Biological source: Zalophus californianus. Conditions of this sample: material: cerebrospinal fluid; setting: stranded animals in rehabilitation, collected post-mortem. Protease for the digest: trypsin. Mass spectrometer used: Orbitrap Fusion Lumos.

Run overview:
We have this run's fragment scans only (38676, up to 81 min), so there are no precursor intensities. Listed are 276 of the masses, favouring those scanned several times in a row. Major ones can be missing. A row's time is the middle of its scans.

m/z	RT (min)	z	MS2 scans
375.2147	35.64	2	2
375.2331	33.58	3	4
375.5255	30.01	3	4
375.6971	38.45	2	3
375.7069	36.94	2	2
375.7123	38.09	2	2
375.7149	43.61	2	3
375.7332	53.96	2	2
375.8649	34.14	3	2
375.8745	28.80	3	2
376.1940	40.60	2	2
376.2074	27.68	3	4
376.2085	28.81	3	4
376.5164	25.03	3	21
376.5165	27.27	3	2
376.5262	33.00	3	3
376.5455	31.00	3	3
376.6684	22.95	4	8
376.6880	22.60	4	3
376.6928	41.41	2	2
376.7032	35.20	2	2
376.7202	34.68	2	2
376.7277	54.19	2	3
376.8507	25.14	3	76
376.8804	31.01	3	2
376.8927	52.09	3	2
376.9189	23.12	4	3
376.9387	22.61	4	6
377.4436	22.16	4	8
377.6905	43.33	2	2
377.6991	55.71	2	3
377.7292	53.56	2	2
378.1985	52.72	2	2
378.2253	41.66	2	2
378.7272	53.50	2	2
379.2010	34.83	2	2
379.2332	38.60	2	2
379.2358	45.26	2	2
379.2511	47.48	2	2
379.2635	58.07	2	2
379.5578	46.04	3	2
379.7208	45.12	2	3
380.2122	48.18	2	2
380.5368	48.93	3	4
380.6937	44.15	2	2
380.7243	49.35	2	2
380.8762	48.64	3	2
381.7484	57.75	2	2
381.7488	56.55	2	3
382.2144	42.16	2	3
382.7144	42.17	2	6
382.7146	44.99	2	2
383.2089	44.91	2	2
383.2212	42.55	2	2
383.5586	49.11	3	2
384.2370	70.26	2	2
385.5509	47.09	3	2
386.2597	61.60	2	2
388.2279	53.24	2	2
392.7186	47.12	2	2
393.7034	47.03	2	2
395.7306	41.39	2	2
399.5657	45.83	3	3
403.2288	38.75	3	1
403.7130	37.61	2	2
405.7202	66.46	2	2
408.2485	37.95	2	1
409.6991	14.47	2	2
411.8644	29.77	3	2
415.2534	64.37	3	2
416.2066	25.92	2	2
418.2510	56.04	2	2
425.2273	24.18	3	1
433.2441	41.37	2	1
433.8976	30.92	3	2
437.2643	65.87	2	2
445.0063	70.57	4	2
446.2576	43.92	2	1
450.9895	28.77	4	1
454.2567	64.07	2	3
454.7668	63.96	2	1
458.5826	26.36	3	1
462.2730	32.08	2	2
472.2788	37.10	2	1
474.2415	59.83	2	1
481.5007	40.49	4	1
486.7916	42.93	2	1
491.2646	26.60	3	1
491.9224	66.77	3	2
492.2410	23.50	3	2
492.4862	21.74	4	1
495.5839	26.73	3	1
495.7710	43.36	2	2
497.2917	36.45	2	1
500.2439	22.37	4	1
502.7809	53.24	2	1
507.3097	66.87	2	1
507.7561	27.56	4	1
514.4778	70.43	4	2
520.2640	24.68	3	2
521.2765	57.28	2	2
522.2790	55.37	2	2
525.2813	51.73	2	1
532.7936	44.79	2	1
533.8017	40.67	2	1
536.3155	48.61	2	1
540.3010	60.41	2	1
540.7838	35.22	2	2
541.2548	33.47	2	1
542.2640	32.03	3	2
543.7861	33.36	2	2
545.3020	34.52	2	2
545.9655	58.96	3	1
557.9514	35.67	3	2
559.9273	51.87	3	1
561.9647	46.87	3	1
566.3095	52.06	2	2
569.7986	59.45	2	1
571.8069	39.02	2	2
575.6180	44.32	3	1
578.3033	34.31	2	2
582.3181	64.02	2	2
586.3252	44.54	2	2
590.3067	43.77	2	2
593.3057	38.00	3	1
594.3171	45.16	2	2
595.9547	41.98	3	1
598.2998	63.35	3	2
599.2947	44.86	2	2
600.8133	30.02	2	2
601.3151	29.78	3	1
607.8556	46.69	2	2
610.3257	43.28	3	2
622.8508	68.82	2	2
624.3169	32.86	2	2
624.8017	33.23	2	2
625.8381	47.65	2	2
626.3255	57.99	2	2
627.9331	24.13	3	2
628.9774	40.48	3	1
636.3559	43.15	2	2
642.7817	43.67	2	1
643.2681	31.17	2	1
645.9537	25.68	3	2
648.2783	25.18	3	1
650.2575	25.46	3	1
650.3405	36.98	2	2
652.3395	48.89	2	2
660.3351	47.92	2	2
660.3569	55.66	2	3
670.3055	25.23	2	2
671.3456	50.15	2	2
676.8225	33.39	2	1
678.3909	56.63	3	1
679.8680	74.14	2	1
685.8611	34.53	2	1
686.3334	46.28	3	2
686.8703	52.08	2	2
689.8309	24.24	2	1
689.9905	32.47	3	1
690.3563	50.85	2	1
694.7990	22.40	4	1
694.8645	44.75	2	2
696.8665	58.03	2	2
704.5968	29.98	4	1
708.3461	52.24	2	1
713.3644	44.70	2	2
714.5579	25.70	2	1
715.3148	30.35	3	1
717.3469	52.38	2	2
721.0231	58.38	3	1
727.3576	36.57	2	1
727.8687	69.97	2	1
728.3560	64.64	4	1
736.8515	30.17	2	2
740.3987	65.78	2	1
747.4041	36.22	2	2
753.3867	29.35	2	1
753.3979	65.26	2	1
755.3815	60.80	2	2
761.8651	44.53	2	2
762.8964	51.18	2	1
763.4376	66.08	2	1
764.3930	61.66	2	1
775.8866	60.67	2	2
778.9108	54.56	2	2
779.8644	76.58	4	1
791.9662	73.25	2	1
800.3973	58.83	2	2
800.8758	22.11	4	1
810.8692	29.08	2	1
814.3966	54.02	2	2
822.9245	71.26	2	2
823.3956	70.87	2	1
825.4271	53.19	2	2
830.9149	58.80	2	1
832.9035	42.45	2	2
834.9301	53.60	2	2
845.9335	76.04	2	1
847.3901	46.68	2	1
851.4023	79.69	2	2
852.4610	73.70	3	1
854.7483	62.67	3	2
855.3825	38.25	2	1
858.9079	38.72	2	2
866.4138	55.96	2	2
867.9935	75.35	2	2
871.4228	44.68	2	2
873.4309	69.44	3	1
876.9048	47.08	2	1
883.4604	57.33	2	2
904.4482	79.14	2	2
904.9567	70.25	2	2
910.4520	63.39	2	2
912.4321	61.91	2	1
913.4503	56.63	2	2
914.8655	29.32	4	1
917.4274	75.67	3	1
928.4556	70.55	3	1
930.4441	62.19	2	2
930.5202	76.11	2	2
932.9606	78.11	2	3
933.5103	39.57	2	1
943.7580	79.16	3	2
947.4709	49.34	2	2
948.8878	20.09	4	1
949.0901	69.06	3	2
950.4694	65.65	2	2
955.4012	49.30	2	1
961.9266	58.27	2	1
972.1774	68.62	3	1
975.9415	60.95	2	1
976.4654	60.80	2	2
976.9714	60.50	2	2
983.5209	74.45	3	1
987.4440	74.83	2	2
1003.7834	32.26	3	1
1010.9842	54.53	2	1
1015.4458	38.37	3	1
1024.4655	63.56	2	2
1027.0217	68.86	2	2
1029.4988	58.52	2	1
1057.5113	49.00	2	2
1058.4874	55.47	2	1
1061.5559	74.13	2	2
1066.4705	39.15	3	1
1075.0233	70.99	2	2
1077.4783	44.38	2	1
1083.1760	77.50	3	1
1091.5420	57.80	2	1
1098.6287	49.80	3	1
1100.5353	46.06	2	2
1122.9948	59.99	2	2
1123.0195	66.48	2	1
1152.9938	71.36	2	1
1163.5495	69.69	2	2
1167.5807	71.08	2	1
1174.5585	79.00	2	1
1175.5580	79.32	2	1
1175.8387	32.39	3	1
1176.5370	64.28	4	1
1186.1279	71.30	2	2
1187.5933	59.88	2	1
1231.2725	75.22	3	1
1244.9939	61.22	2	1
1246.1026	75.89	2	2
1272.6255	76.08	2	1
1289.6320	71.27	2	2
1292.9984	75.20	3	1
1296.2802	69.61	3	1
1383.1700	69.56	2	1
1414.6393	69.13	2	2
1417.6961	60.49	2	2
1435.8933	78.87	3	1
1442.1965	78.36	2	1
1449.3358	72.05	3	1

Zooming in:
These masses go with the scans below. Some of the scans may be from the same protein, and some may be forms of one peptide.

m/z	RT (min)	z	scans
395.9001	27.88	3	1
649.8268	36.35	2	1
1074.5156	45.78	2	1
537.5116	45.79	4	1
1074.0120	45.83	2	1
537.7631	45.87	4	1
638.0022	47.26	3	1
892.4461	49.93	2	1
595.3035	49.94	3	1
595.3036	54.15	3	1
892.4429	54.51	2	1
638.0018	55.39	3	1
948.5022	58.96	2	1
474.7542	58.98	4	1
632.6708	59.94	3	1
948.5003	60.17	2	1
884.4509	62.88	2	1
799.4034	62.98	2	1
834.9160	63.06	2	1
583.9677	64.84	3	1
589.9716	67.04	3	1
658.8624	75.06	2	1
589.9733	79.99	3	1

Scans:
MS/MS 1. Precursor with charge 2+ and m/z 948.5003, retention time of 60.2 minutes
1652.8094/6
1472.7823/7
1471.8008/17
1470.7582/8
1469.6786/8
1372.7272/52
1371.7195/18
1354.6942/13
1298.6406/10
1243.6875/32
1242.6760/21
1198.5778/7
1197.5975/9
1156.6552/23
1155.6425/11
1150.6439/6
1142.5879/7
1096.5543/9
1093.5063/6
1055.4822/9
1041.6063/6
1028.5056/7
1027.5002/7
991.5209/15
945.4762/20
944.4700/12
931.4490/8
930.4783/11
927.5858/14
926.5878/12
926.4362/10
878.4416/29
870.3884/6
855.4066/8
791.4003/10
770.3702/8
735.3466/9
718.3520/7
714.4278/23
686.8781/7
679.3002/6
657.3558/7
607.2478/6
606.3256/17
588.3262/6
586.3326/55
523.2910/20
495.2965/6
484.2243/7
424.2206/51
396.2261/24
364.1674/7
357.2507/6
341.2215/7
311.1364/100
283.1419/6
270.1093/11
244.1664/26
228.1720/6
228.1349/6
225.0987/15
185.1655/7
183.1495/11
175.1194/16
Matched peaks: 244.1664: y2, 396.2261: b4-H2O, 926.4362: y8, 1298.6406: y12, 1096.5543: y10, 1197.5975: y11, 770.3702: b15++, 855.4066: y7, 718.3520: y6, 228.1720: b2, 1652.8094: b16, 1041.6063: b11, 357.2507: y3
Top candidate: KVADALTTAVAHMDDLPK
Estimated confidence: fairly confident

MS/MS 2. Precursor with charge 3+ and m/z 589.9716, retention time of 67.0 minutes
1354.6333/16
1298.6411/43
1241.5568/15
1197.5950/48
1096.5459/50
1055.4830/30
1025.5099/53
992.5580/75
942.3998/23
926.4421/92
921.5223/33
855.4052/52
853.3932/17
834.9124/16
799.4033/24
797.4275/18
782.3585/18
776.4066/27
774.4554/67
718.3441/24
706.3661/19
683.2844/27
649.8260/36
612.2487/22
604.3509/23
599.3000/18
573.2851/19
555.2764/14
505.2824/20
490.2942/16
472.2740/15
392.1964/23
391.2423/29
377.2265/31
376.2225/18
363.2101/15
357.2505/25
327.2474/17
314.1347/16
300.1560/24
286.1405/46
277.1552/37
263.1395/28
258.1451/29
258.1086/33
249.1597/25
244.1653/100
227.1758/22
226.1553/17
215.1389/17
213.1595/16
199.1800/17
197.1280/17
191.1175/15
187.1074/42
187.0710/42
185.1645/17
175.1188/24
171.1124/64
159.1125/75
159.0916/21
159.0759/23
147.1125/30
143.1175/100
Relative to scan 1, this peptide measures about 128.09 Da lighter. Shared peaks include that scan's y2, y3, y6, y7, y8, y10, y11 and y12.
Matched peaks: 244.1653: y2, 143.1175: a2, 926.4421: y8, 171.1124: b2, 1025.5099: y9, 855.4052: y7, 1096.5459: y10, 1197.5950: y11, 286.1405: b3, 1298.6411: y12, 187.0710: internal AD, 649.8260: y12++, 258.1086: internal ADA, 147.1125: y1, 258.1451: a3, 357.2505: y3, 718.3441: y6, 300.1560: internal DAL, 799.4033: y15++, 159.0759: internal AD-CO, 706.3661: y13++, 599.3000: y11++, 215.1389: internal LT, 226.1553: y2-H2O, 197.1280: internal LT-H2O, 834.9124: y16++, 472.2740: y4
Top candidate: VADALTTAVAHMDDLPK
Estimated confidence: confident

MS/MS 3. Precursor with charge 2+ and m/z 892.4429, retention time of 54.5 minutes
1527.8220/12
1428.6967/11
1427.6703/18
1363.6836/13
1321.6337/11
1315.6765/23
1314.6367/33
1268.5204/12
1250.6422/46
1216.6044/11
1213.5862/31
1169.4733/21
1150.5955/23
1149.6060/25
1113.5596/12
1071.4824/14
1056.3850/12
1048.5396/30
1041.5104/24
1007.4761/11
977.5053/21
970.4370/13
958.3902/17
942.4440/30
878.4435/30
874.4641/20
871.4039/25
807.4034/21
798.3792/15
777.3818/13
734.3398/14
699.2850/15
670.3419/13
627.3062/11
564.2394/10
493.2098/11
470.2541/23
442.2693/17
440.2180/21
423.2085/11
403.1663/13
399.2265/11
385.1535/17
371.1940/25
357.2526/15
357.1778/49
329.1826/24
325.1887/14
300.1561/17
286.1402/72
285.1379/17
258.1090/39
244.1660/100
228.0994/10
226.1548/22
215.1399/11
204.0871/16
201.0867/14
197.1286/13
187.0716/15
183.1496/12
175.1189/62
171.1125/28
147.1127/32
Compared with scan 2, the neutral mass is about 15.98 Da heavier. Recurring here: that scan's b2, b3, y1, y2 and y3. Moved by the same mass, divided by the ion's charge: that scan's y6 to 734.3398, y9 to 1041.5104, y11 to 1213.5862, y12 to 1314.6367, y15++ to 807.4034.
Matched peaks: 244.1660: y2, 286.1402: b3, 357.1778: b4, 1250.6422: y12-CH4SO, 258.1090: internal ADA, 1314.6367: y12, 147.1127: y1, 1213.5862: y11, 878.4435: y8-CH4SO, 942.4440: y8, 1048.5396: y10-CH4SO, 171.1125: b2, 371.1940: internal ADAL, 871.4039: y7, 1041.5104: y9, 329.1826: a4, 470.2541: b5, 226.1548: y2-H2O, 977.5053: y9-CH4SO, 807.4034: y15++, 1427.6703: b14, 300.1561: internal DAL, 442.2693: a5, 798.3792: y15-H2O++, 357.2526: y3, 734.3398: y6, 670.3419: y6-CH4SO
Top candidate: VADALTTAVAHM[Oxidation]DDLPK
Estimated confidence: fairly confident

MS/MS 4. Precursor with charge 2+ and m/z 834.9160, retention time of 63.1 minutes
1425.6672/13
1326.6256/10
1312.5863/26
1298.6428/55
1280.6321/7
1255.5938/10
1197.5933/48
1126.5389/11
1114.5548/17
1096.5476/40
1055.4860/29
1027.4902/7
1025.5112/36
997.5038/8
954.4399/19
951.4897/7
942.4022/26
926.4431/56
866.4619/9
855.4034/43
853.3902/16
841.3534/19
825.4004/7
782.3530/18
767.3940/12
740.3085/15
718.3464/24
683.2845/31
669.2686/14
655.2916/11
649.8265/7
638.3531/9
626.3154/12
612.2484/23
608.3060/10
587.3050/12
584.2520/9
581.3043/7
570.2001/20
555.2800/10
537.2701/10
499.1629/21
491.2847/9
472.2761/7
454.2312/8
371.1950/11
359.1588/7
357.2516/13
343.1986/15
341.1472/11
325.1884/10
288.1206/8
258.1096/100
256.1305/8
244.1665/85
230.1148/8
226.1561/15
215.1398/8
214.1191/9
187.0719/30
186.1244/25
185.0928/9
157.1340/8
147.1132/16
Relative to scan 2, this peptide measures about 99.08 Da lighter. Shared peaks include scan 2's y6, y7, y8, y9, y10, y11, y12 and y12++.
Matched peaks: 258.1096: b3, 244.1665: y2, 926.4431: y8, 1298.6428: y12, 1197.5933: y11, 855.4034: y7, 1096.5476: y10, 1025.5112: y9, 187.0719: b2, 1312.5863: b13, 718.3464: y6, 499.1629: internal HMDD, 147.1132: y1, 343.1986: a4, 226.1561: y2-H2O, 1425.6672: b14, 357.2516: y3, 587.3050: y5, 626.3154: b7-H2O, 371.1950: b4, 555.2800: b6-H2O, 454.2312: b5-H2O, 215.1398: internal LT, 230.1148: a3, 1280.6321: y12-H2O, 472.2761: y4, 649.8265: y12++, 951.4897: b10
Top candidate: ADALTTAVAHMDDLPK
Estimated confidence: confident

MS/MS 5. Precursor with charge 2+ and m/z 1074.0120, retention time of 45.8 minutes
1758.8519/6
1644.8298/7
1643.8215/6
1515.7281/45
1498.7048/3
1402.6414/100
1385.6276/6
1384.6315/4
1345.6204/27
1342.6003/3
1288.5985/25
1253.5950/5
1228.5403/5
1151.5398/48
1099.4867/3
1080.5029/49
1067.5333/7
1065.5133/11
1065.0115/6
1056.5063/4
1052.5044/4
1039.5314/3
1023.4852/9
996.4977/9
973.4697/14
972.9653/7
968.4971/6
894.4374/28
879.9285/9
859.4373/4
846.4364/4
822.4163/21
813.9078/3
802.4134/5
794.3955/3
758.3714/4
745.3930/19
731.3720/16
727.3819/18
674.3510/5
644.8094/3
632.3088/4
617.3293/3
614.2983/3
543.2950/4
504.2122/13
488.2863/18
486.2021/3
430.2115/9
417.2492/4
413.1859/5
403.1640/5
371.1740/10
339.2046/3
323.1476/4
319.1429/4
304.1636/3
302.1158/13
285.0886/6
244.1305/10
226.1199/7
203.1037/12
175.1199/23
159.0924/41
Matched peaks: 1402.6414: y14, 1080.5029: y10, 1151.5398: y11, 1515.7281: y15, 159.0924: immonium W, 894.4374: y8, 1345.6204: y13, 1288.5985: y12, 175.1199: y1, 822.4163: y16++, 745.3930: b6, 488.2863: y4, 727.3819: b6-H2O, 731.3720: y7, 973.4697: y18++ 13C, 302.1158: internal WD, 504.2122: b4, 203.1037: b2, 1065.5133: parent-NH3++, 244.1305: internal DK, 371.1740: b3-H2O, 996.4977: b9, 879.9285: y17++, 430.2115: internal WDK, 1023.4852: y9, 1067.5333: b10, 1644.8298: y16 13C, 972.9653: y18++, 1065.0115: parent-H2O++, 1643.8215: y16, 968.4971: a9, 1385.6276: y14-NH3, 1758.8519: y17, 1253.5950: b12, 674.3510: y6, 802.4134: b7, 403.1640: internal TWD, 632.3088: b5, 758.3714: y15++, 1384.6315: y14-H2O, 543.2950: internal WDKL, 417.2492: y3, 323.1476: internal GGHA, 859.4373: b8, 614.2983: b5-H2O, 486.2021: b4-H2O, 304.1636: y2, 813.9078: y16-NH3++, 644.8094: y12++, 1498.7048: y15-NH3, 617.3293: y5
Top candidate: TTWDKLGGHAGEYGGEALER
Estimated confidence: confident

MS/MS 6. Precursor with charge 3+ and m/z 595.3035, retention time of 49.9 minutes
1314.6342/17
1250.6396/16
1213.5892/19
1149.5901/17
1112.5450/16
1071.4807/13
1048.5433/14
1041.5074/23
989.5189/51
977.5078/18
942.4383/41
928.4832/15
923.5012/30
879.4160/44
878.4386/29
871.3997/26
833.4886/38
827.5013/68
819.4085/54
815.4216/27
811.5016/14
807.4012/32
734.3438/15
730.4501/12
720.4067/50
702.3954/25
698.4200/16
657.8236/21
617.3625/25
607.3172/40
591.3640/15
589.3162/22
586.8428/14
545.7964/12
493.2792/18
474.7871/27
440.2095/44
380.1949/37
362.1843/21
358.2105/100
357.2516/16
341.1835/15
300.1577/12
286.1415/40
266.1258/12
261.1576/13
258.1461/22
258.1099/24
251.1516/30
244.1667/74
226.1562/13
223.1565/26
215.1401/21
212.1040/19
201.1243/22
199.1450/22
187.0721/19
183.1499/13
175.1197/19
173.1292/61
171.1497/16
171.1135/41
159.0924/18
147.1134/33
Same neutral mass as scan 3, in a different charge state, but 5 min earlier. Shared peaks include scan 3's y3, y6, y7, y8, y9, y11, y12 and y15++.
Matched peaks: 244.1667: y2, 942.4383: y8, 171.1135: b2, 286.1415: b3, 147.1134: y1, 807.4012: y15++, 878.4386: y8-CH4SO, 871.3997: y7, 258.1099: internal ADA, 1041.5074: y9, 258.1461: a3, 657.8236: y12++, 1213.5892: y11, 977.5078: y9-CH4SO, 1314.6342: y12, 1149.5901: y11-CH4SO, 357.2516: y3, 1250.6396: y12-CH4SO, 1112.5450: y10, 734.3438: y6, 1048.5433: y10-CH4SO, 226.1562: y2-H2O, 300.1577: internal DAL
Top candidate: VADALTTAVAHM[Oxidation]DDLPK
Estimated confidence: confident
Probably co-isolated: ELHINLIPNK [z=2] - 261.1576: y2, 358.2105: y3, 380.1949: b3, 493.2792: b4, 698.4200: y6, 720.4067: b6, 811.5016: y7, 833.4886: b7

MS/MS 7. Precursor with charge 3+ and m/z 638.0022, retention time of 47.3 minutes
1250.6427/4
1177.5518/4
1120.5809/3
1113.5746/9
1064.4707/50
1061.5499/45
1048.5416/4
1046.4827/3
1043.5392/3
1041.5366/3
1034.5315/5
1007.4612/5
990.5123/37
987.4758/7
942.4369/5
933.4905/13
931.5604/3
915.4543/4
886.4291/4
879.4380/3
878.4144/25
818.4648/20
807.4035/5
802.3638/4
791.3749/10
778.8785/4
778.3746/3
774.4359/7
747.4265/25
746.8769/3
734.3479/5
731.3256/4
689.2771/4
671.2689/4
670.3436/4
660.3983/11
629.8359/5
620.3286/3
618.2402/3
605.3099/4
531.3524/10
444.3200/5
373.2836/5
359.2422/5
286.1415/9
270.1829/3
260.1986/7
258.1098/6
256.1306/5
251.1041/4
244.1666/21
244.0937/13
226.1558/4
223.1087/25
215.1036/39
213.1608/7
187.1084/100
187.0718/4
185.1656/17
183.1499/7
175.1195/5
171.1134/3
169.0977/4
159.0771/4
Relative to scan 1, the neutral mass is about 16.00 Da heavier. The peaks in common include that scan's y2. Shifted by that mass, divided by the ion's charge: that scan's b15++ to 778.3746, y6 to 734.3479, y8 to 942.4369.
Matched peaks: 244.1666: y2, 734.3479: y6, 942.4369: y8, 807.4035: y15++, 226.1558: y2-H2O, 1250.6427: y12-CH4SO, 670.3436: y6-CH4SO, 778.8785: b15++ 13C, 1048.5416: y10-CH4SO, 778.3746: b15++
Top candidate: KVADALTTAVAHM[Oxidation]DDLPK
Estimated confidence: fairly confident
Probably co-isolated: DVAGDASESALLK [z=2] - 215.1036: b2, 260.1986: y2, 286.1415: b3, 373.2836: y3, 444.3200: y4, 531.3524: y5, 660.3983: y6, 747.4265: y7, 818.4648: y8, 933.4905: y9, 990.5123: y10, 1061.5499: y11

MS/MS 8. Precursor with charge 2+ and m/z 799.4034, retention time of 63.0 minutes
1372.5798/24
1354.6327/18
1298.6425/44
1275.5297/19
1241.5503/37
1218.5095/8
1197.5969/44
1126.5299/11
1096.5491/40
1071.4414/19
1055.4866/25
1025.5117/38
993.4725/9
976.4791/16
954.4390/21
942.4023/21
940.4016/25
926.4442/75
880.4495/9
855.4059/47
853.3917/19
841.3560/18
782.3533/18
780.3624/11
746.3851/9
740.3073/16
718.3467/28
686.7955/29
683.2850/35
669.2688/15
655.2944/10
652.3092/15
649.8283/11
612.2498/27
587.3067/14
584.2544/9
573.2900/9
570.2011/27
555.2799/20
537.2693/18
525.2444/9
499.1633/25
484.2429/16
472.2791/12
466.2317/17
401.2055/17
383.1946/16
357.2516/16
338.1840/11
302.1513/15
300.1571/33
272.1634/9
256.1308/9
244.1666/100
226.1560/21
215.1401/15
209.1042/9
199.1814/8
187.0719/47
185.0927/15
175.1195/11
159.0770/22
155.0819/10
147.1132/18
Relative to scan 4, the neutral mass is about 71.03 Da lighter. Recurring here: scan 4's y6, y7, y8, y9, y10, y11, y12 and y12++. Shifted by that mass: that scan's b10 to 880.4495 (b9 here), b13 to 1241.5503 (b12 here), b14 to 1354.6327 (b13 here).
Matched peaks: 244.1666: y2, 926.4442: y8, 187.0719: b2, 855.4059: y7, 1298.6425: y12, 1197.5969: y11, 1096.5491: y10, 1025.5117: y9, 1241.5503: b12, 300.1571: b3, 718.3467: y6, 499.1633: internal HMDD, 159.0770: a2, 226.1560: y2-H2O, 555.2799: b6-H2O, 147.1132: y1, 1354.6327: b13, 401.2055: b4, 484.2429: b5-H2O, 357.2516: y3, 383.1946: b4-H2O, 215.1401: internal LT, 587.3067: y5, 472.2791: y4, 1126.5299: b11, 649.8283: y12++, 880.4495: b9, 209.1042: internal AH, 272.1634: a3, 573.2900: b6
Top candidate: DALTTAVAHMDDLPK
Estimated confidence: confident

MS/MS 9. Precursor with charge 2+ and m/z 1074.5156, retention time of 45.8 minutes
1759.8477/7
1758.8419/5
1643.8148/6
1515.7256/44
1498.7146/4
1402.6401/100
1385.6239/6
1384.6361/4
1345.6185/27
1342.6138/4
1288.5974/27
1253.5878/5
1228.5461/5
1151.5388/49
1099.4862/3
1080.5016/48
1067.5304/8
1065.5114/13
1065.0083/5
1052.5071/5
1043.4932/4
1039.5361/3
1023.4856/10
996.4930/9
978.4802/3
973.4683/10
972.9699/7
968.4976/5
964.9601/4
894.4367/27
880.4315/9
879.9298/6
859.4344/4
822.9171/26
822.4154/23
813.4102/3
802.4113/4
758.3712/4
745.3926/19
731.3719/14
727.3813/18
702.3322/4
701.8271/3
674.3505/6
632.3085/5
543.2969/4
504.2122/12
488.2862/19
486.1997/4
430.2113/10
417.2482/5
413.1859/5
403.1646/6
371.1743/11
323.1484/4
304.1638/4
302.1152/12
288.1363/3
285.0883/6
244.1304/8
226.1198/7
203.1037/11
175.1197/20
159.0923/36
Matched peaks: 1402.6401: y14, 1151.5388: y11, 1080.5016: y10, 1515.7256: y15, 159.0923: immonium W, 1288.5974: y12, 1345.6185: y13, 894.4367: y8, 822.9171: y16++ 13C, 822.4154: y16++, 175.1197: y1, 488.2862: y4, 745.3926: b6, 727.3813: b6-H2O, 731.3719: y7, 1065.5114: parent-NH3++, 504.2122: b4, 302.1152: internal WD, 371.1743: b3-H2O, 203.1037: b2, 1023.4856: y9, 430.2113: internal WDK, 973.4683: y18++ 13C, 880.4315: y17++ 13C, 996.4930: b9, 244.1304: internal DK, 1067.5304: b10, 972.9699: y18++, 1759.8477: y17 13C, 1385.6239: y14-NH3, 879.9298: y17++, 1643.8148: y16, 674.3505: y6, 403.1646: internal TWD, 632.3085: b5, 1253.5878: b12, 968.4976: a9, 417.2482: y3, 1065.0083: parent-H2O++, 1758.8419: y17, 859.4344: b8, 802.4113: b7, 758.3712: y15++, 1384.6361: y14-H2O, 304.1638: y2, 486.1997: b4-H2O, 543.2969: internal WDKL, 323.1484: internal GGHA, 702.3322: y14++ 13C, 288.1363: internal TW, 1039.5361: a10, 701.8271: y14++, 978.4802: b9-H2O, 813.4102: y16-H2O++
Top candidate: TTWDKLGGHAGEYGGEALER picked at isotope +1
Estimated confidence: confident

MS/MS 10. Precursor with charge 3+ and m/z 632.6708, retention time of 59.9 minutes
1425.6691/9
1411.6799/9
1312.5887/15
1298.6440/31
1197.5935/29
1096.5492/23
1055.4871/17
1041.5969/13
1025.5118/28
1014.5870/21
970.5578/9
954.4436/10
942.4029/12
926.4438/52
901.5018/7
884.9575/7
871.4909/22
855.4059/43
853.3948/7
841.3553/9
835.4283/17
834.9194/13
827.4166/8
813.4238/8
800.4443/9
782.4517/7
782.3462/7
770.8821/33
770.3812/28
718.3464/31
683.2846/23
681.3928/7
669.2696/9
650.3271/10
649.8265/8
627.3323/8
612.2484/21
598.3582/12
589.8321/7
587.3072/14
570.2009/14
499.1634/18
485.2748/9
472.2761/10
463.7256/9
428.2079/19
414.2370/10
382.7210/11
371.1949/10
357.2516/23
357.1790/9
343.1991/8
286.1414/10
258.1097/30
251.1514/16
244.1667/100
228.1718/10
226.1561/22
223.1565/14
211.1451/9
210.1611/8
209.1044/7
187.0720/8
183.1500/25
The same neutral mass as scan 1, in a different charge state and at about the same time. The peaks in common include scan 1's y2, y3, y6, y7, y8, y10, y11 and y12.
Matched peaks: 244.1667: y2, 926.4438: y8, 855.4059: y7, 770.8821: b15++ 13C, 1298.6440: y12, 718.3464: y6, 258.1097: internal ADA, 1197.5935: y11, 770.3812: b15++, 1025.5118: y9, 1096.5492: y10, 357.2516: y3, 226.1561: y2-H2O, 871.4909: b9, 428.2079: y7++, 499.1634: internal HMDD, 835.4283: y16++ 13C, 587.3072: y5, 834.9194: y16++, 1041.5969: b11, 598.3582: b6, 286.1414: internal VAD, 414.2370: b4, 228.1718: b2, 472.2761: y4, 371.1949: internal ADAL, 650.3271: y12++ 13C, 211.1451: b2-NH3, 463.7256: y8++, 970.5578: b10, 485.2748: b5, 357.1790: internal VADA, 649.8265: y12++, 343.1991: internal TAVA, 187.0720: internal AD, 210.1611: b2-H2O, 209.1044: internal AH, 681.3928: b7-H2O, 589.8321: b12++
Top candidate: KVADALTTAVAHMDDLPK
Estimated confidence: confident

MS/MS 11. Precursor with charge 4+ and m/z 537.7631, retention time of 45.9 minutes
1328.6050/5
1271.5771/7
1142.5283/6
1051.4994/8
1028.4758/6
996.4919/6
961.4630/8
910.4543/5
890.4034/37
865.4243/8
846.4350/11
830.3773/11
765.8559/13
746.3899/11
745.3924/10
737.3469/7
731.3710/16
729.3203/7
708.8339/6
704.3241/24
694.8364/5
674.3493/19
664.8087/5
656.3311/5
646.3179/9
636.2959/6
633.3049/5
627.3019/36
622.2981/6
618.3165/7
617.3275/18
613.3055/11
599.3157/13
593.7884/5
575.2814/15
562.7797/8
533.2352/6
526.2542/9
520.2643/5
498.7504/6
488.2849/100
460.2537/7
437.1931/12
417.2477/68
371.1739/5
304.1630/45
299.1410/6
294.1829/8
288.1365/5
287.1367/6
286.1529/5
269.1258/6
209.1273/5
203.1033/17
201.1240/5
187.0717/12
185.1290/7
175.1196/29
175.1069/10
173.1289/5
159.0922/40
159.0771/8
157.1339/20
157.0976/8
Matched peaks: 488.2849: y4, 417.2477: y3, 304.1630: y2, 159.0922: immonium W, 627.3019: b12++, 175.1196: y1, 157.1339: internal AL-CO, 674.3493: y6, 617.3275: y5, 203.1033: b2, 731.3710: y7, 765.8559: b15++, 599.3157: y5-H2O, 187.0717: internal GE, 746.3899: b6 13C, 830.3773: b16++, 175.1069: a2, 745.3924: b6, 562.7797: b11++, 159.0771: internal GE-CO, 737.3469: b14++, 1271.5771: y12-NH3, 185.1290: internal AL, 287.1367: y2-NH3, 708.8339: b13++, 498.7504: b9++, 996.4919: b9, 286.1529: y2-H2O, 209.1273: y3++, 371.1739: b3-H2O, 288.1365: internal TW
Top candidate: TTWDKLGGHAGEYGGEALER picked at isotope +1
Estimated confidence: confident

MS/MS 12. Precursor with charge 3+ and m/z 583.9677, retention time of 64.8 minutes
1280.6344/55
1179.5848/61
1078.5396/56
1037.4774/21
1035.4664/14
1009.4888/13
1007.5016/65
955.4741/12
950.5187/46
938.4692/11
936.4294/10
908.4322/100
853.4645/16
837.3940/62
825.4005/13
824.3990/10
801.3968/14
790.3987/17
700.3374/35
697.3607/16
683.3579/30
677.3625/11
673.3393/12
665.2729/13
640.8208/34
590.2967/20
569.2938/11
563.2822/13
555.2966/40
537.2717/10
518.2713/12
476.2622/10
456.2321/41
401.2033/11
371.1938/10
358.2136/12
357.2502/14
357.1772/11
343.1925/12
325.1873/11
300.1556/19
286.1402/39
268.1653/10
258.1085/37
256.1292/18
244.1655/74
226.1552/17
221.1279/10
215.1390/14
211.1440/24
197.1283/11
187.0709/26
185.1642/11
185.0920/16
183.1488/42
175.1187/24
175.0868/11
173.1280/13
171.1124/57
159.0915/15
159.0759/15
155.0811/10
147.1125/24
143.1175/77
Matched peaks: 908.4322: y8, 143.1175: a2, 244.1655: y2, 1007.5016: y9, 837.3940: y7, 1179.5848: y11, 171.1124: b2, 1078.5396: y10, 1280.6344: y12, 183.1488: internal LP-CO, 286.1402: b3, 258.1085: internal ADA, 700.3374: y6, 640.8208: y12++, 187.0709: internal AD, 147.1125: y1, 211.1440: internal LP, 590.2967: y11++, 300.1556: internal DAL, 226.1552: y2-H2O, 790.3987: y15++, 697.3607: y13++, 159.0759: internal AD-CO, 215.1390: internal LT, 357.2502: y3, 197.1283: internal LT-H2O, 401.2033: internal DALT, 569.2938: y5, 357.1772: b4, 371.1938: internal ADAL
Top candidate: VADALTTAVAHMDD[Dehydrated]LPK
Estimated confidence: tentative
Not ruled out: VADALTTAVAHMD[Dehydrated]DLPK (tentative)
The site of the modification is ambiguous.

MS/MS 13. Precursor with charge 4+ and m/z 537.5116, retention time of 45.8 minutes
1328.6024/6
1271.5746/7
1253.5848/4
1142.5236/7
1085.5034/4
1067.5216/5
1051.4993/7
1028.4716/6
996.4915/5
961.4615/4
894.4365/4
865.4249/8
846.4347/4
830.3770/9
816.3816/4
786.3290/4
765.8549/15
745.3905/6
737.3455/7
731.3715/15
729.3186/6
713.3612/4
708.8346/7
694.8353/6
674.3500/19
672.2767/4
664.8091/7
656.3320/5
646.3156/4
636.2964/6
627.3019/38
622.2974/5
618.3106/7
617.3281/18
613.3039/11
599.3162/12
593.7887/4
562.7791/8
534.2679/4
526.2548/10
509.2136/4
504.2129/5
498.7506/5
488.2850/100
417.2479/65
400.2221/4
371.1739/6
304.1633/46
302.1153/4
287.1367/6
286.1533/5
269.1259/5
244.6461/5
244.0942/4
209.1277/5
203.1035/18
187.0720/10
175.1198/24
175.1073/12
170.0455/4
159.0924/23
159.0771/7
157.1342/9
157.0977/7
The same neutral mass as scan 5, at another charge and at about the same time. Shared peaks include scan 5's y1, y2, y3, y4, y5, y6, y7 and y8.
Matched peaks: 488.2850: y4, 417.2479: y3, 304.1633: y2, 627.3019: b12++, 175.1198: y1, 159.0924: immonium W, 674.3500: y6, 203.1035: b2, 617.3281: y5, 731.3715: y7, 765.8549: b15++, 599.3162: y5-H2O, 175.1073: a2, 187.0720: internal GE, 830.3770: b16++, 562.7791: b11++, 737.3455: b14++, 1271.5746: y12-NH3, 159.0771: internal GE-CO, 708.8346: b13++, 287.1367: y2-NH3, 371.1739: b3-H2O, 745.3905: b6, 1328.6024: y13-NH3, 286.1533: y2-H2O, 498.7506: b9++, 209.1277: y3++, 996.4915: b9, 244.6461: y4++, 504.2129: b4, 713.3612: y7-H2O, 302.1153: internal WD, 534.2679: b10++, 894.4365: y8, 244.0942: internal GGE, 400.2221: y3-NH3
Top candidate: TTWDKLGGHAGEYGGEALER
Estimated confidence: confident

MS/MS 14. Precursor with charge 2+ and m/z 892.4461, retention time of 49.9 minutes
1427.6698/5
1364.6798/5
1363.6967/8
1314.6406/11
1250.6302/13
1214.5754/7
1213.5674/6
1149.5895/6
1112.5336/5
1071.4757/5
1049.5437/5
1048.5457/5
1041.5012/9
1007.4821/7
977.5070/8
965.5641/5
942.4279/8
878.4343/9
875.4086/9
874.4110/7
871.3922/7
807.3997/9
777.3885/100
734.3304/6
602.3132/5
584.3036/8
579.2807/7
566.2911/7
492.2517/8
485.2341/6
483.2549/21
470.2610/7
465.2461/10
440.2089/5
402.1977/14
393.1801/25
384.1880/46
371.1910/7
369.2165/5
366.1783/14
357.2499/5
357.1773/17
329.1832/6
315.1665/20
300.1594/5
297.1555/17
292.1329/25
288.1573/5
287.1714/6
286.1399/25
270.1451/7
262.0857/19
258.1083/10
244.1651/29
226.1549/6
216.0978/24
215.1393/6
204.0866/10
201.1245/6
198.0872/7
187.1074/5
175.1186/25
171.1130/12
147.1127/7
Same precursor as scan 3, but 5 min earlier. Shared peaks include scan 3's y3, y6, y7, y8, y9, y11, y12 and y15++.
Matched peaks: 244.1651: y2, 286.1399: b3, 357.1773: b4, 1250.6302: y12-CH4SO, 171.1130: b2, 1314.6406: y12, 258.1083: internal ADA, 878.4343: y8-CH4SO, 1041.5012: y9, 807.3997: y15++, 977.5070: y9-CH4SO, 942.4279: y8, 470.2610: b5, 1214.5754: y11 13C, 371.1910: internal ADAL, 871.3922: y7, 147.1127: y1, 1213.5674: y11, 1149.5895: y11-CH4SO, 329.1832: a4, 226.1549: y2-H2O, 734.3304: y6, 357.2499: y3, 1427.6698: b14, 1112.5336: y10, 1049.5437: y10-CH4SO 13C, 1048.5457: y10-CH4SO
Top candidate: VADALTTAVAHM[Oxidation]DDLPK
Estimated confidence: fairly confident

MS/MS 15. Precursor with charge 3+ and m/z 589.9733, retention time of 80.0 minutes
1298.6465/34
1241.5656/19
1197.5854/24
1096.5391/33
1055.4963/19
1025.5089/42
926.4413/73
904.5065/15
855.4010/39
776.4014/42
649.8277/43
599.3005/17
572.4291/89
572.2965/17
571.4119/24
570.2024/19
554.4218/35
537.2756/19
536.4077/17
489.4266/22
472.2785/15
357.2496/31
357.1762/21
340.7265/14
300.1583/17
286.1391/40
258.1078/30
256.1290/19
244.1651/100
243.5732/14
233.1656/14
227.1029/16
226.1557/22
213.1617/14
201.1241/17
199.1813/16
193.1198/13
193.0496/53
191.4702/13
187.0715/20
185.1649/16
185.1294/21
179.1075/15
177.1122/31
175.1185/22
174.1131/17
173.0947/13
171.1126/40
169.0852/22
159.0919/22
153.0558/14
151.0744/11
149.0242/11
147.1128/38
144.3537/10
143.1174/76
The same precursor as scan 2, but 13 min later. Shared peaks include that scan's y7, y8, y9, y10, y11, y11++, y12 and y12++.
Matched peaks: 244.1651: y2, 143.1174: a2, 926.4413: y8, 649.8277: y12++, 1025.5089: y9, 171.1126: b2, 286.1391: b3, 855.4010: y7, 147.1128: y1, 1298.6465: y12, 1096.5391: y10, 357.2496: y3, 258.1078: internal ADA, 1197.5854: y11, 226.1557: y2-H2O, 185.1294: internal AL, 357.1762: b4, 187.0715: internal AD, 599.3005: y11++, 472.2785: y4
Top candidate: VADALTTAVAHMDDLPK
Estimated confidence: confident

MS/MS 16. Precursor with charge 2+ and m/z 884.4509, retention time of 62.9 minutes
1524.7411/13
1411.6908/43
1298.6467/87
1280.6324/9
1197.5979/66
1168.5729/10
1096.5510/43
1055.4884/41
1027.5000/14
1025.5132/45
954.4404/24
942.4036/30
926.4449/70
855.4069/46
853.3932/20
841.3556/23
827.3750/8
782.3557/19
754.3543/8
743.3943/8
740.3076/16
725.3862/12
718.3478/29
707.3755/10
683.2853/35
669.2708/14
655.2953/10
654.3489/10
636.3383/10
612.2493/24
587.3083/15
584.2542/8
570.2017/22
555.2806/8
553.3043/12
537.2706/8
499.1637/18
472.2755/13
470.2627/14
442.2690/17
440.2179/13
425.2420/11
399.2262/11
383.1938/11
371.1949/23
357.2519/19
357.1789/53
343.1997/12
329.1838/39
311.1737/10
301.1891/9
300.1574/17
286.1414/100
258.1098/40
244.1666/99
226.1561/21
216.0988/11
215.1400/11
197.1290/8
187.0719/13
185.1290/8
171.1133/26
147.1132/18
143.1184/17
The same neutral mass as scan 2, in a different charge state, but 4 min earlier. Recurring here: that scan's y4, y6, y7, y8, y9, y10, y11 and y12.
Matched peaks: 286.1414: b3, 244.1666: y2, 1298.6467: y12, 926.4449: y8, 1197.5979: y11, 357.1789: b4, 855.4069: y7, 1025.5132: y9, 1096.5510: y10, 258.1098: internal ADA, 329.1838: a4, 718.3478: y6, 171.1133: b2, 371.1949: internal ADAL, 226.1561: y2-H2O, 357.2519: y3, 499.1637: internal HMDD, 147.1132: y1, 442.2690: a5, 143.1184: a2, 300.1574: internal DAL, 587.3083: y5, 470.2627: b5, 1524.7411: b15, 472.2755: y4, 187.0719: internal AD, 343.1997: internal TAVA, 553.3043: b6-H2O, 725.3862: b8-H2O, 215.1400: internal LT, 654.3489: b7-H2O, 1280.6324: y12-H2O, 185.1290: internal AL, 743.3943: b8, 197.1290: internal LT-H2O
Top candidate: VADALTTAVAHMDDLPK
Estimated confidence: confident

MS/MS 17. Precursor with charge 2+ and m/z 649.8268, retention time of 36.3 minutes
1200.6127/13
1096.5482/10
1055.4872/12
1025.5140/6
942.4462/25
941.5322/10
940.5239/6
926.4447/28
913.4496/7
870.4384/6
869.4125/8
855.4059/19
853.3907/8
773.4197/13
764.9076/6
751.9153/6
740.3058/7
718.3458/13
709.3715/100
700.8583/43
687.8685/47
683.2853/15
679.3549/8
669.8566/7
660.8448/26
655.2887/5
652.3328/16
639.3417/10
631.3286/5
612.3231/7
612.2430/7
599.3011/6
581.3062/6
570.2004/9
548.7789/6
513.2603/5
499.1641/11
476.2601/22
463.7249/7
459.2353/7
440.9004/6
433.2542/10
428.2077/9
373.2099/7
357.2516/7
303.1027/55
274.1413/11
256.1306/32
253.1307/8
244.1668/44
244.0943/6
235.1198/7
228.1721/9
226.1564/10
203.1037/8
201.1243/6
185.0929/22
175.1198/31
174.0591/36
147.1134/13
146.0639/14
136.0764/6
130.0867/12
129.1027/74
Against scan 8, this peptide measures about 299.15 Da lighter. The peaks in common include scan 8's y1, y2, y3, y6, y7, y8, y9 and y10. Shifted by that mass: scan 8's b6 to 274.1413 (b3 here), b9 to 581.3062 (b6 here), b13 to 1055.4872 (b10 here).
Matched peaks: 129.1027: y1-H2O, 244.1668: y2, 256.1306: b3-H2O, 926.4447: y8, 185.0929: b2-H2O, 855.4059: y7, 718.3458: y6, 147.1134: y1, 130.0867: y1-NH3, 1055.4872: b10, 274.1413: b3, 499.1641: internal HMDD, 1096.5482: y10, 226.1564: y2-H2O, 428.2077: y7++, 203.1037: b2, 357.2516: y3, 373.2099: b4, 463.7249: y8++, 1025.5140: y9, 548.7789: y10++, 599.3011: y11++, 581.3062: b6, 513.2603: y9++
Top candidate: TTAVAHMDDLPK
Estimated confidence: confident

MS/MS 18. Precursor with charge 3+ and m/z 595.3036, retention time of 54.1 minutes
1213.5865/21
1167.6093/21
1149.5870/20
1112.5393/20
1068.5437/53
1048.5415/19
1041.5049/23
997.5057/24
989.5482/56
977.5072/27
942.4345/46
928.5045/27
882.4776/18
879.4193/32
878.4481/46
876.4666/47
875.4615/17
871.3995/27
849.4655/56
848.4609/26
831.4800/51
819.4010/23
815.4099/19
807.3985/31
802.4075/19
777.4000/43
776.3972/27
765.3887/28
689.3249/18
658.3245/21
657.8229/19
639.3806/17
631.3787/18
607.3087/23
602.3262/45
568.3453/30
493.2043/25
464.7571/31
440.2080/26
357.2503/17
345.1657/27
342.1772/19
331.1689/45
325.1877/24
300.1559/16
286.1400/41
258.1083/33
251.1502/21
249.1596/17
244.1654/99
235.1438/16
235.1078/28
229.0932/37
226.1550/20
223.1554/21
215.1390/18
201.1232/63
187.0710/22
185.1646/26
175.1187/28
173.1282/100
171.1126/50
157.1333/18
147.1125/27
The same precursor as scan 6, but 4 min later. The peaks in common include that scan's y3, y7, y8, y9, y10, y11, y12++ and y15++.
Matched peaks: 244.1654: y2, 171.1126: b2, 942.4345: y8, 286.1400: b3, 258.1083: internal ADA, 807.3985: y15++, 871.3995: y7, 977.5072: y9-CH4SO, 147.1125: y1, 819.4010: b16++, 1041.5049: y9, 658.3245: y12++ 13C, 1213.5865: y11, 226.1550: y2-H2O, 1149.5870: y11-CH4SO, 1112.5393: y10, 657.8229: y12++, 1048.5415: y10-CH4SO, 357.2503: y3, 300.1559: internal DAL
Top candidate: VADALTTAVAHM[Oxidation]DDLPK
Estimated confidence: confident

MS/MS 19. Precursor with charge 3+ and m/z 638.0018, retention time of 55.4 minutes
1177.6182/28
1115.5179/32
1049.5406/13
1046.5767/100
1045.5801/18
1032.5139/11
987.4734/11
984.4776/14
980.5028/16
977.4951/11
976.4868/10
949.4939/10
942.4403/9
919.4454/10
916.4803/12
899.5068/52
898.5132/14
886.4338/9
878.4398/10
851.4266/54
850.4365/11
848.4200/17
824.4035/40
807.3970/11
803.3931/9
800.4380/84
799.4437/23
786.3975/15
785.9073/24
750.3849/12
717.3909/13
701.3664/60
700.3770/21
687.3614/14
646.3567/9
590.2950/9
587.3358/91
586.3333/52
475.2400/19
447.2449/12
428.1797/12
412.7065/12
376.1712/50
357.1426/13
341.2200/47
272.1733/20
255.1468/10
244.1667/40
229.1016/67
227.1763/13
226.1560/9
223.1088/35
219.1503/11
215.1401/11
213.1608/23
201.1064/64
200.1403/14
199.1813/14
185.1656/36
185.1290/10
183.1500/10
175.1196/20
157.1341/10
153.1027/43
The same precursor as scan 7, but 8 min later. Recurring here: scan 7's y2, y8 and y15++.
Matched peaks: 800.4380: b8, 244.1667: y2, 807.3970: y15++, 878.4398: y8-CH4SO, 226.1560: y2-H2O, 942.4403: y8
Top candidate: KVADALTTAVAHM[Oxidation]DDLPK
Estimated confidence: tentative
Probably co-isolated: PMFVVNTNVPR [z=2] - 175.1196: y1, 229.1016: b2, 272.1733: y2, 376.1712: b3, 475.2400: b4, 586.3333: y5, 700.3770: y6, 799.4437: y7, 898.5132: y8, 1045.5801: y9

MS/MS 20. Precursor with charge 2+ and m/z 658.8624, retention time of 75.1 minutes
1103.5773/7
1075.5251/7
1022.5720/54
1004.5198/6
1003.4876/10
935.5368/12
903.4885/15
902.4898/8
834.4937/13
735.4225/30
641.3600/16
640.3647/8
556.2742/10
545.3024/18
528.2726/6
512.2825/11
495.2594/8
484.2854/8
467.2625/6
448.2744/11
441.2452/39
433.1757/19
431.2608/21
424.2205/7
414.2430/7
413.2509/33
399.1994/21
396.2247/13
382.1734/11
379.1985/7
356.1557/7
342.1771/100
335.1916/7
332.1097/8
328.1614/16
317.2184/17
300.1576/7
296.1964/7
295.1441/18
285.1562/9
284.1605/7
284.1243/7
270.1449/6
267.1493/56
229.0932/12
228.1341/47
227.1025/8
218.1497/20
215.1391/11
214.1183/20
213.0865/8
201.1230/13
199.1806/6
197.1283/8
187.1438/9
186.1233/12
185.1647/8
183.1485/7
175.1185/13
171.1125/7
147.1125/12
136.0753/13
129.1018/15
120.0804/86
Matched peaks: 120.0804: immonium F, 267.1493: a2, 1022.5720: y10, 735.4225: y7, 295.1441: b2, 129.1018: y1-H2O, 834.4937: y8, 147.1125: y1, 935.5368: y9, 448.2744: y4, 382.1734: b3, 335.1916: y3
Top candidate: FFSTVSTVLTSK
Estimated confidence: confident

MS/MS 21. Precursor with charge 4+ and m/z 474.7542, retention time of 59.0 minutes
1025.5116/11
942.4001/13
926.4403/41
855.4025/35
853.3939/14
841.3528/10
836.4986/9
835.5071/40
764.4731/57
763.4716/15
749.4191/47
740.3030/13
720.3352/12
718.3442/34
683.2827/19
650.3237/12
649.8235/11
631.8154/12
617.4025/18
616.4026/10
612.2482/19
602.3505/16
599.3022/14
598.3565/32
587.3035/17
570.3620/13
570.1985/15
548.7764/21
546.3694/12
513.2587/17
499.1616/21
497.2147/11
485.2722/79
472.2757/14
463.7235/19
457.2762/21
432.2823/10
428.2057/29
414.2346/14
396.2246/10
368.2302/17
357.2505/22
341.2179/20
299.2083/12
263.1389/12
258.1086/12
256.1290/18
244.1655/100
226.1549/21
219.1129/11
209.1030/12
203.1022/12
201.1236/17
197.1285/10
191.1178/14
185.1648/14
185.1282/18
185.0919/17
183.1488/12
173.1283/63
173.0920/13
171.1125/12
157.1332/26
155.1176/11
Same neutral mass as scan 1, in a different charge state. The peaks in common include that scan's y2, y3, y6, y7 and y8.
Matched peaks: 244.1655: y2, 485.2722: b5, 926.4403: y8, 855.4025: y7, 718.3442: y6, 598.3565: b6, 428.2057: y7++, 357.2505: y3, 226.1549: y2-H2O, 457.2762: a5, 548.7764: y10++, 499.1616: internal HMDD, 463.7235: y8++, 587.3035: y5, 513.2587: y9++, 599.3022: y11++, 472.2757: y4, 414.2346: b4, 570.3620: a6, 650.3237: y12++ 13C, 258.1086: internal ADA, 299.2083: b3, 1025.5116: y9, 649.8235: y12++, 396.2246: b4-H2O
Top candidate: KVADALTTAVAHMDDLPK
Estimated confidence: confident

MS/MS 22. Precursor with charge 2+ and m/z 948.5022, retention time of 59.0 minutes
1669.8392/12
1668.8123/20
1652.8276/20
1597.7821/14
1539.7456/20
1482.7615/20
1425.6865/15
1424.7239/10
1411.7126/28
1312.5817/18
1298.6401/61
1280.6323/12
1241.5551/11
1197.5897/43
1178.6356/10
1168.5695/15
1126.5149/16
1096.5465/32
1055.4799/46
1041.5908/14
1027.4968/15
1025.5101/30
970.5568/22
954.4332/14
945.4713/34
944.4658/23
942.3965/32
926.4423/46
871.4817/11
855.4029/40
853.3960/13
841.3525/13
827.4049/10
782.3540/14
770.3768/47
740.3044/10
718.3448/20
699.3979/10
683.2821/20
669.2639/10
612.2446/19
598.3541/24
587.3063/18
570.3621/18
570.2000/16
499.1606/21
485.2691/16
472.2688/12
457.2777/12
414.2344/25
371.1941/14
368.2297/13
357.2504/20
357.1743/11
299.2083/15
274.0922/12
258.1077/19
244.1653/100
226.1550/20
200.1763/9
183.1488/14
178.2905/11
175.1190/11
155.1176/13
Same neutral mass as scan 10, in a different charge state. Shared peaks include that scan's y5, y6, y7, y8, y9, y10, y11 and y12.
Matched peaks: 244.1653: y2, 1298.6401: y12, 770.3768: b15++, 926.4423: y8, 1197.5897: y11, 855.4029: y7, 1096.5465: y10, 1025.5101: y9, 1411.7126: y13, 414.2344: b4, 598.3541: b6, 970.5568: b10, 499.1606: internal HMDD, 357.2504: y3, 1668.8123: y16, 718.3448: y6, 1482.7615: y14, 1539.7456: b15, 226.1550: y2-H2O, 1652.8276: b16, 258.1077: internal ADA, 570.3621: a6, 587.3063: y5, 485.2691: b5, 299.2083: b3, 1597.7821: y15, 1041.5908: b11, 371.1941: internal ADAL, 472.2688: y4, 1280.6323: y12-H2O, 457.2777: a5, 357.1743: internal VADA, 871.4817: b9, 1424.7239: b14, 1178.6356: b12, 699.3979: b7, 200.1763: a2
Top candidate: KVADALTTAVAHMDDLPK
Estimated confidence: confident

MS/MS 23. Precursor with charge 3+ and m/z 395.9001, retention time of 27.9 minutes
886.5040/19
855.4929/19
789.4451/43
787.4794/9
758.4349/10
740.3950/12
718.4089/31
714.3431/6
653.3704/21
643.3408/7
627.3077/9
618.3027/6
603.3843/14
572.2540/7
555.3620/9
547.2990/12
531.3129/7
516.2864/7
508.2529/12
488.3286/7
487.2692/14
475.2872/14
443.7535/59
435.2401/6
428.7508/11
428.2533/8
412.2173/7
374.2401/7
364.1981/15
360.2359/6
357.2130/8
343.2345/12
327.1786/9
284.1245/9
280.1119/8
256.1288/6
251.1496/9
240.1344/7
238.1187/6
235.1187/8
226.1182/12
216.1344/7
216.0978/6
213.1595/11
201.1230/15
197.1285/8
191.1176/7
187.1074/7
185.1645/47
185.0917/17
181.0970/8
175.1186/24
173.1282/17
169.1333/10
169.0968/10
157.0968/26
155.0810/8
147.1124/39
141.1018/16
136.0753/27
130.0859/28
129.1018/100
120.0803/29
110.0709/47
Matched peaks: 129.1018: y1-H2O, 443.7535: y8++, 185.1645: a2, 789.4451: y7, 147.1124: y1, 718.4089: y6, 130.0859: y1-NH3, 886.5040: y8, 475.2872: y4, 603.3843: y5, 487.2692: y9++, 213.1595: b2, 627.3077: internal PADKTN, 284.1245: internal PAD, 357.2130: y3-NH3, 412.2173: internal PADK, 374.2401: y3, 435.2401: y8-NH3++, 238.1187: internal SPA-H2O, 256.1288: internal SPA
Top candidate: VLSPADKTNIK
Estimated confidence: confident
Probably co-isolated: ISKPGAVSTPVK [z=3] - 201.1230: b2, 343.2345: y3, 531.3129: y5, 758.4349: y8, 855.4929: y9

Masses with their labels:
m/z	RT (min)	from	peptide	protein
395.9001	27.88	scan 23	VLSPADKTNIK	a variant or close relative of HBA1
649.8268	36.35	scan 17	TTAVAHMDDLPK	a variant or close relative of HBA1
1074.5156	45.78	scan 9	TTWDKLGGHAGEYGGEALER picked at isotope +1	HBA1 (or a close relative)
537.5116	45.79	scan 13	TTWDKLGGHAGEYGGEALER	HBA1 (or a close relative)
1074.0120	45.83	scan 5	TTWDKLGGHAGEYGGEALER	HBA1 (or a close relative)
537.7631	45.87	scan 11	TTWDKLGGHAGEYGGEALER picked at isotope +1	HBA1 (or a close relative)
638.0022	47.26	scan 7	KVADALTTAVAHM[Oxidation]DDLPK	a variant or close relative of HBA1
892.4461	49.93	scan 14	VADALTTAVAHM[Oxidation]DDLPK	a variant or close relative of HBA1
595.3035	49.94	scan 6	VADALTTAVAHM[Oxidation]DDLPK	a variant or close relative of HBA1
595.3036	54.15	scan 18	VADALTTAVAHM[Oxidation]DDLPK	a variant or close relative of HBA1
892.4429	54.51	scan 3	VADALTTAVAHM[Oxidation]DDLPK	a variant or close relative of HBA1
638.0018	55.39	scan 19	KVADALTTAVAHM[Oxidation]DDLPK (uncertain)	a variant or close relative of HBA1, if the peptide is right
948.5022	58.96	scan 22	KVADALTTAVAHMDDLPK	a variant or close relative of HBA1
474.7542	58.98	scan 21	KVADALTTAVAHMDDLPK	a variant or close relative of HBA1
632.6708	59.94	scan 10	KVADALTTAVAHMDDLPK	a variant or close relative of HBA1
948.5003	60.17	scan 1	KVADALTTAVAHMDDLPK	a variant or close relative of HBA1
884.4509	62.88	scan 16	VADALTTAVAHMDDLPK	a variant or close relative of HBA1
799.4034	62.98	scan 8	DALTTAVAHMDDLPK	a variant or close relative of HBA1
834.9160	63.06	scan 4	ADALTTAVAHMDDLPK	a variant or close relative of HBA1
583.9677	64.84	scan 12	VADALTTAVAHMDD[Dehydrated]LPK (site uncertain)	a variant or close relative of HBA1
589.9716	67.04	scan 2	VADALTTAVAHMDDLPK	a variant or close relative of HBA1
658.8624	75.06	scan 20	FFSTVSTVLTSK	a variant or close relative of HBA1
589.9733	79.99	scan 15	VADALTTAVAHMDDLPK	a variant or close relative of HBA1

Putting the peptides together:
- Scans 1, 2, 3, 4, 5, 6, 7, 8, 9, 10, 11, 12, 13, 14, 15, 16, 17, 18, 20, 21, 22 and 23: 8 peptides of Hemoglobin subunit alpha (HBA1, A0A6J2EM93) or of its close relatives. Scan 19 may belong here too.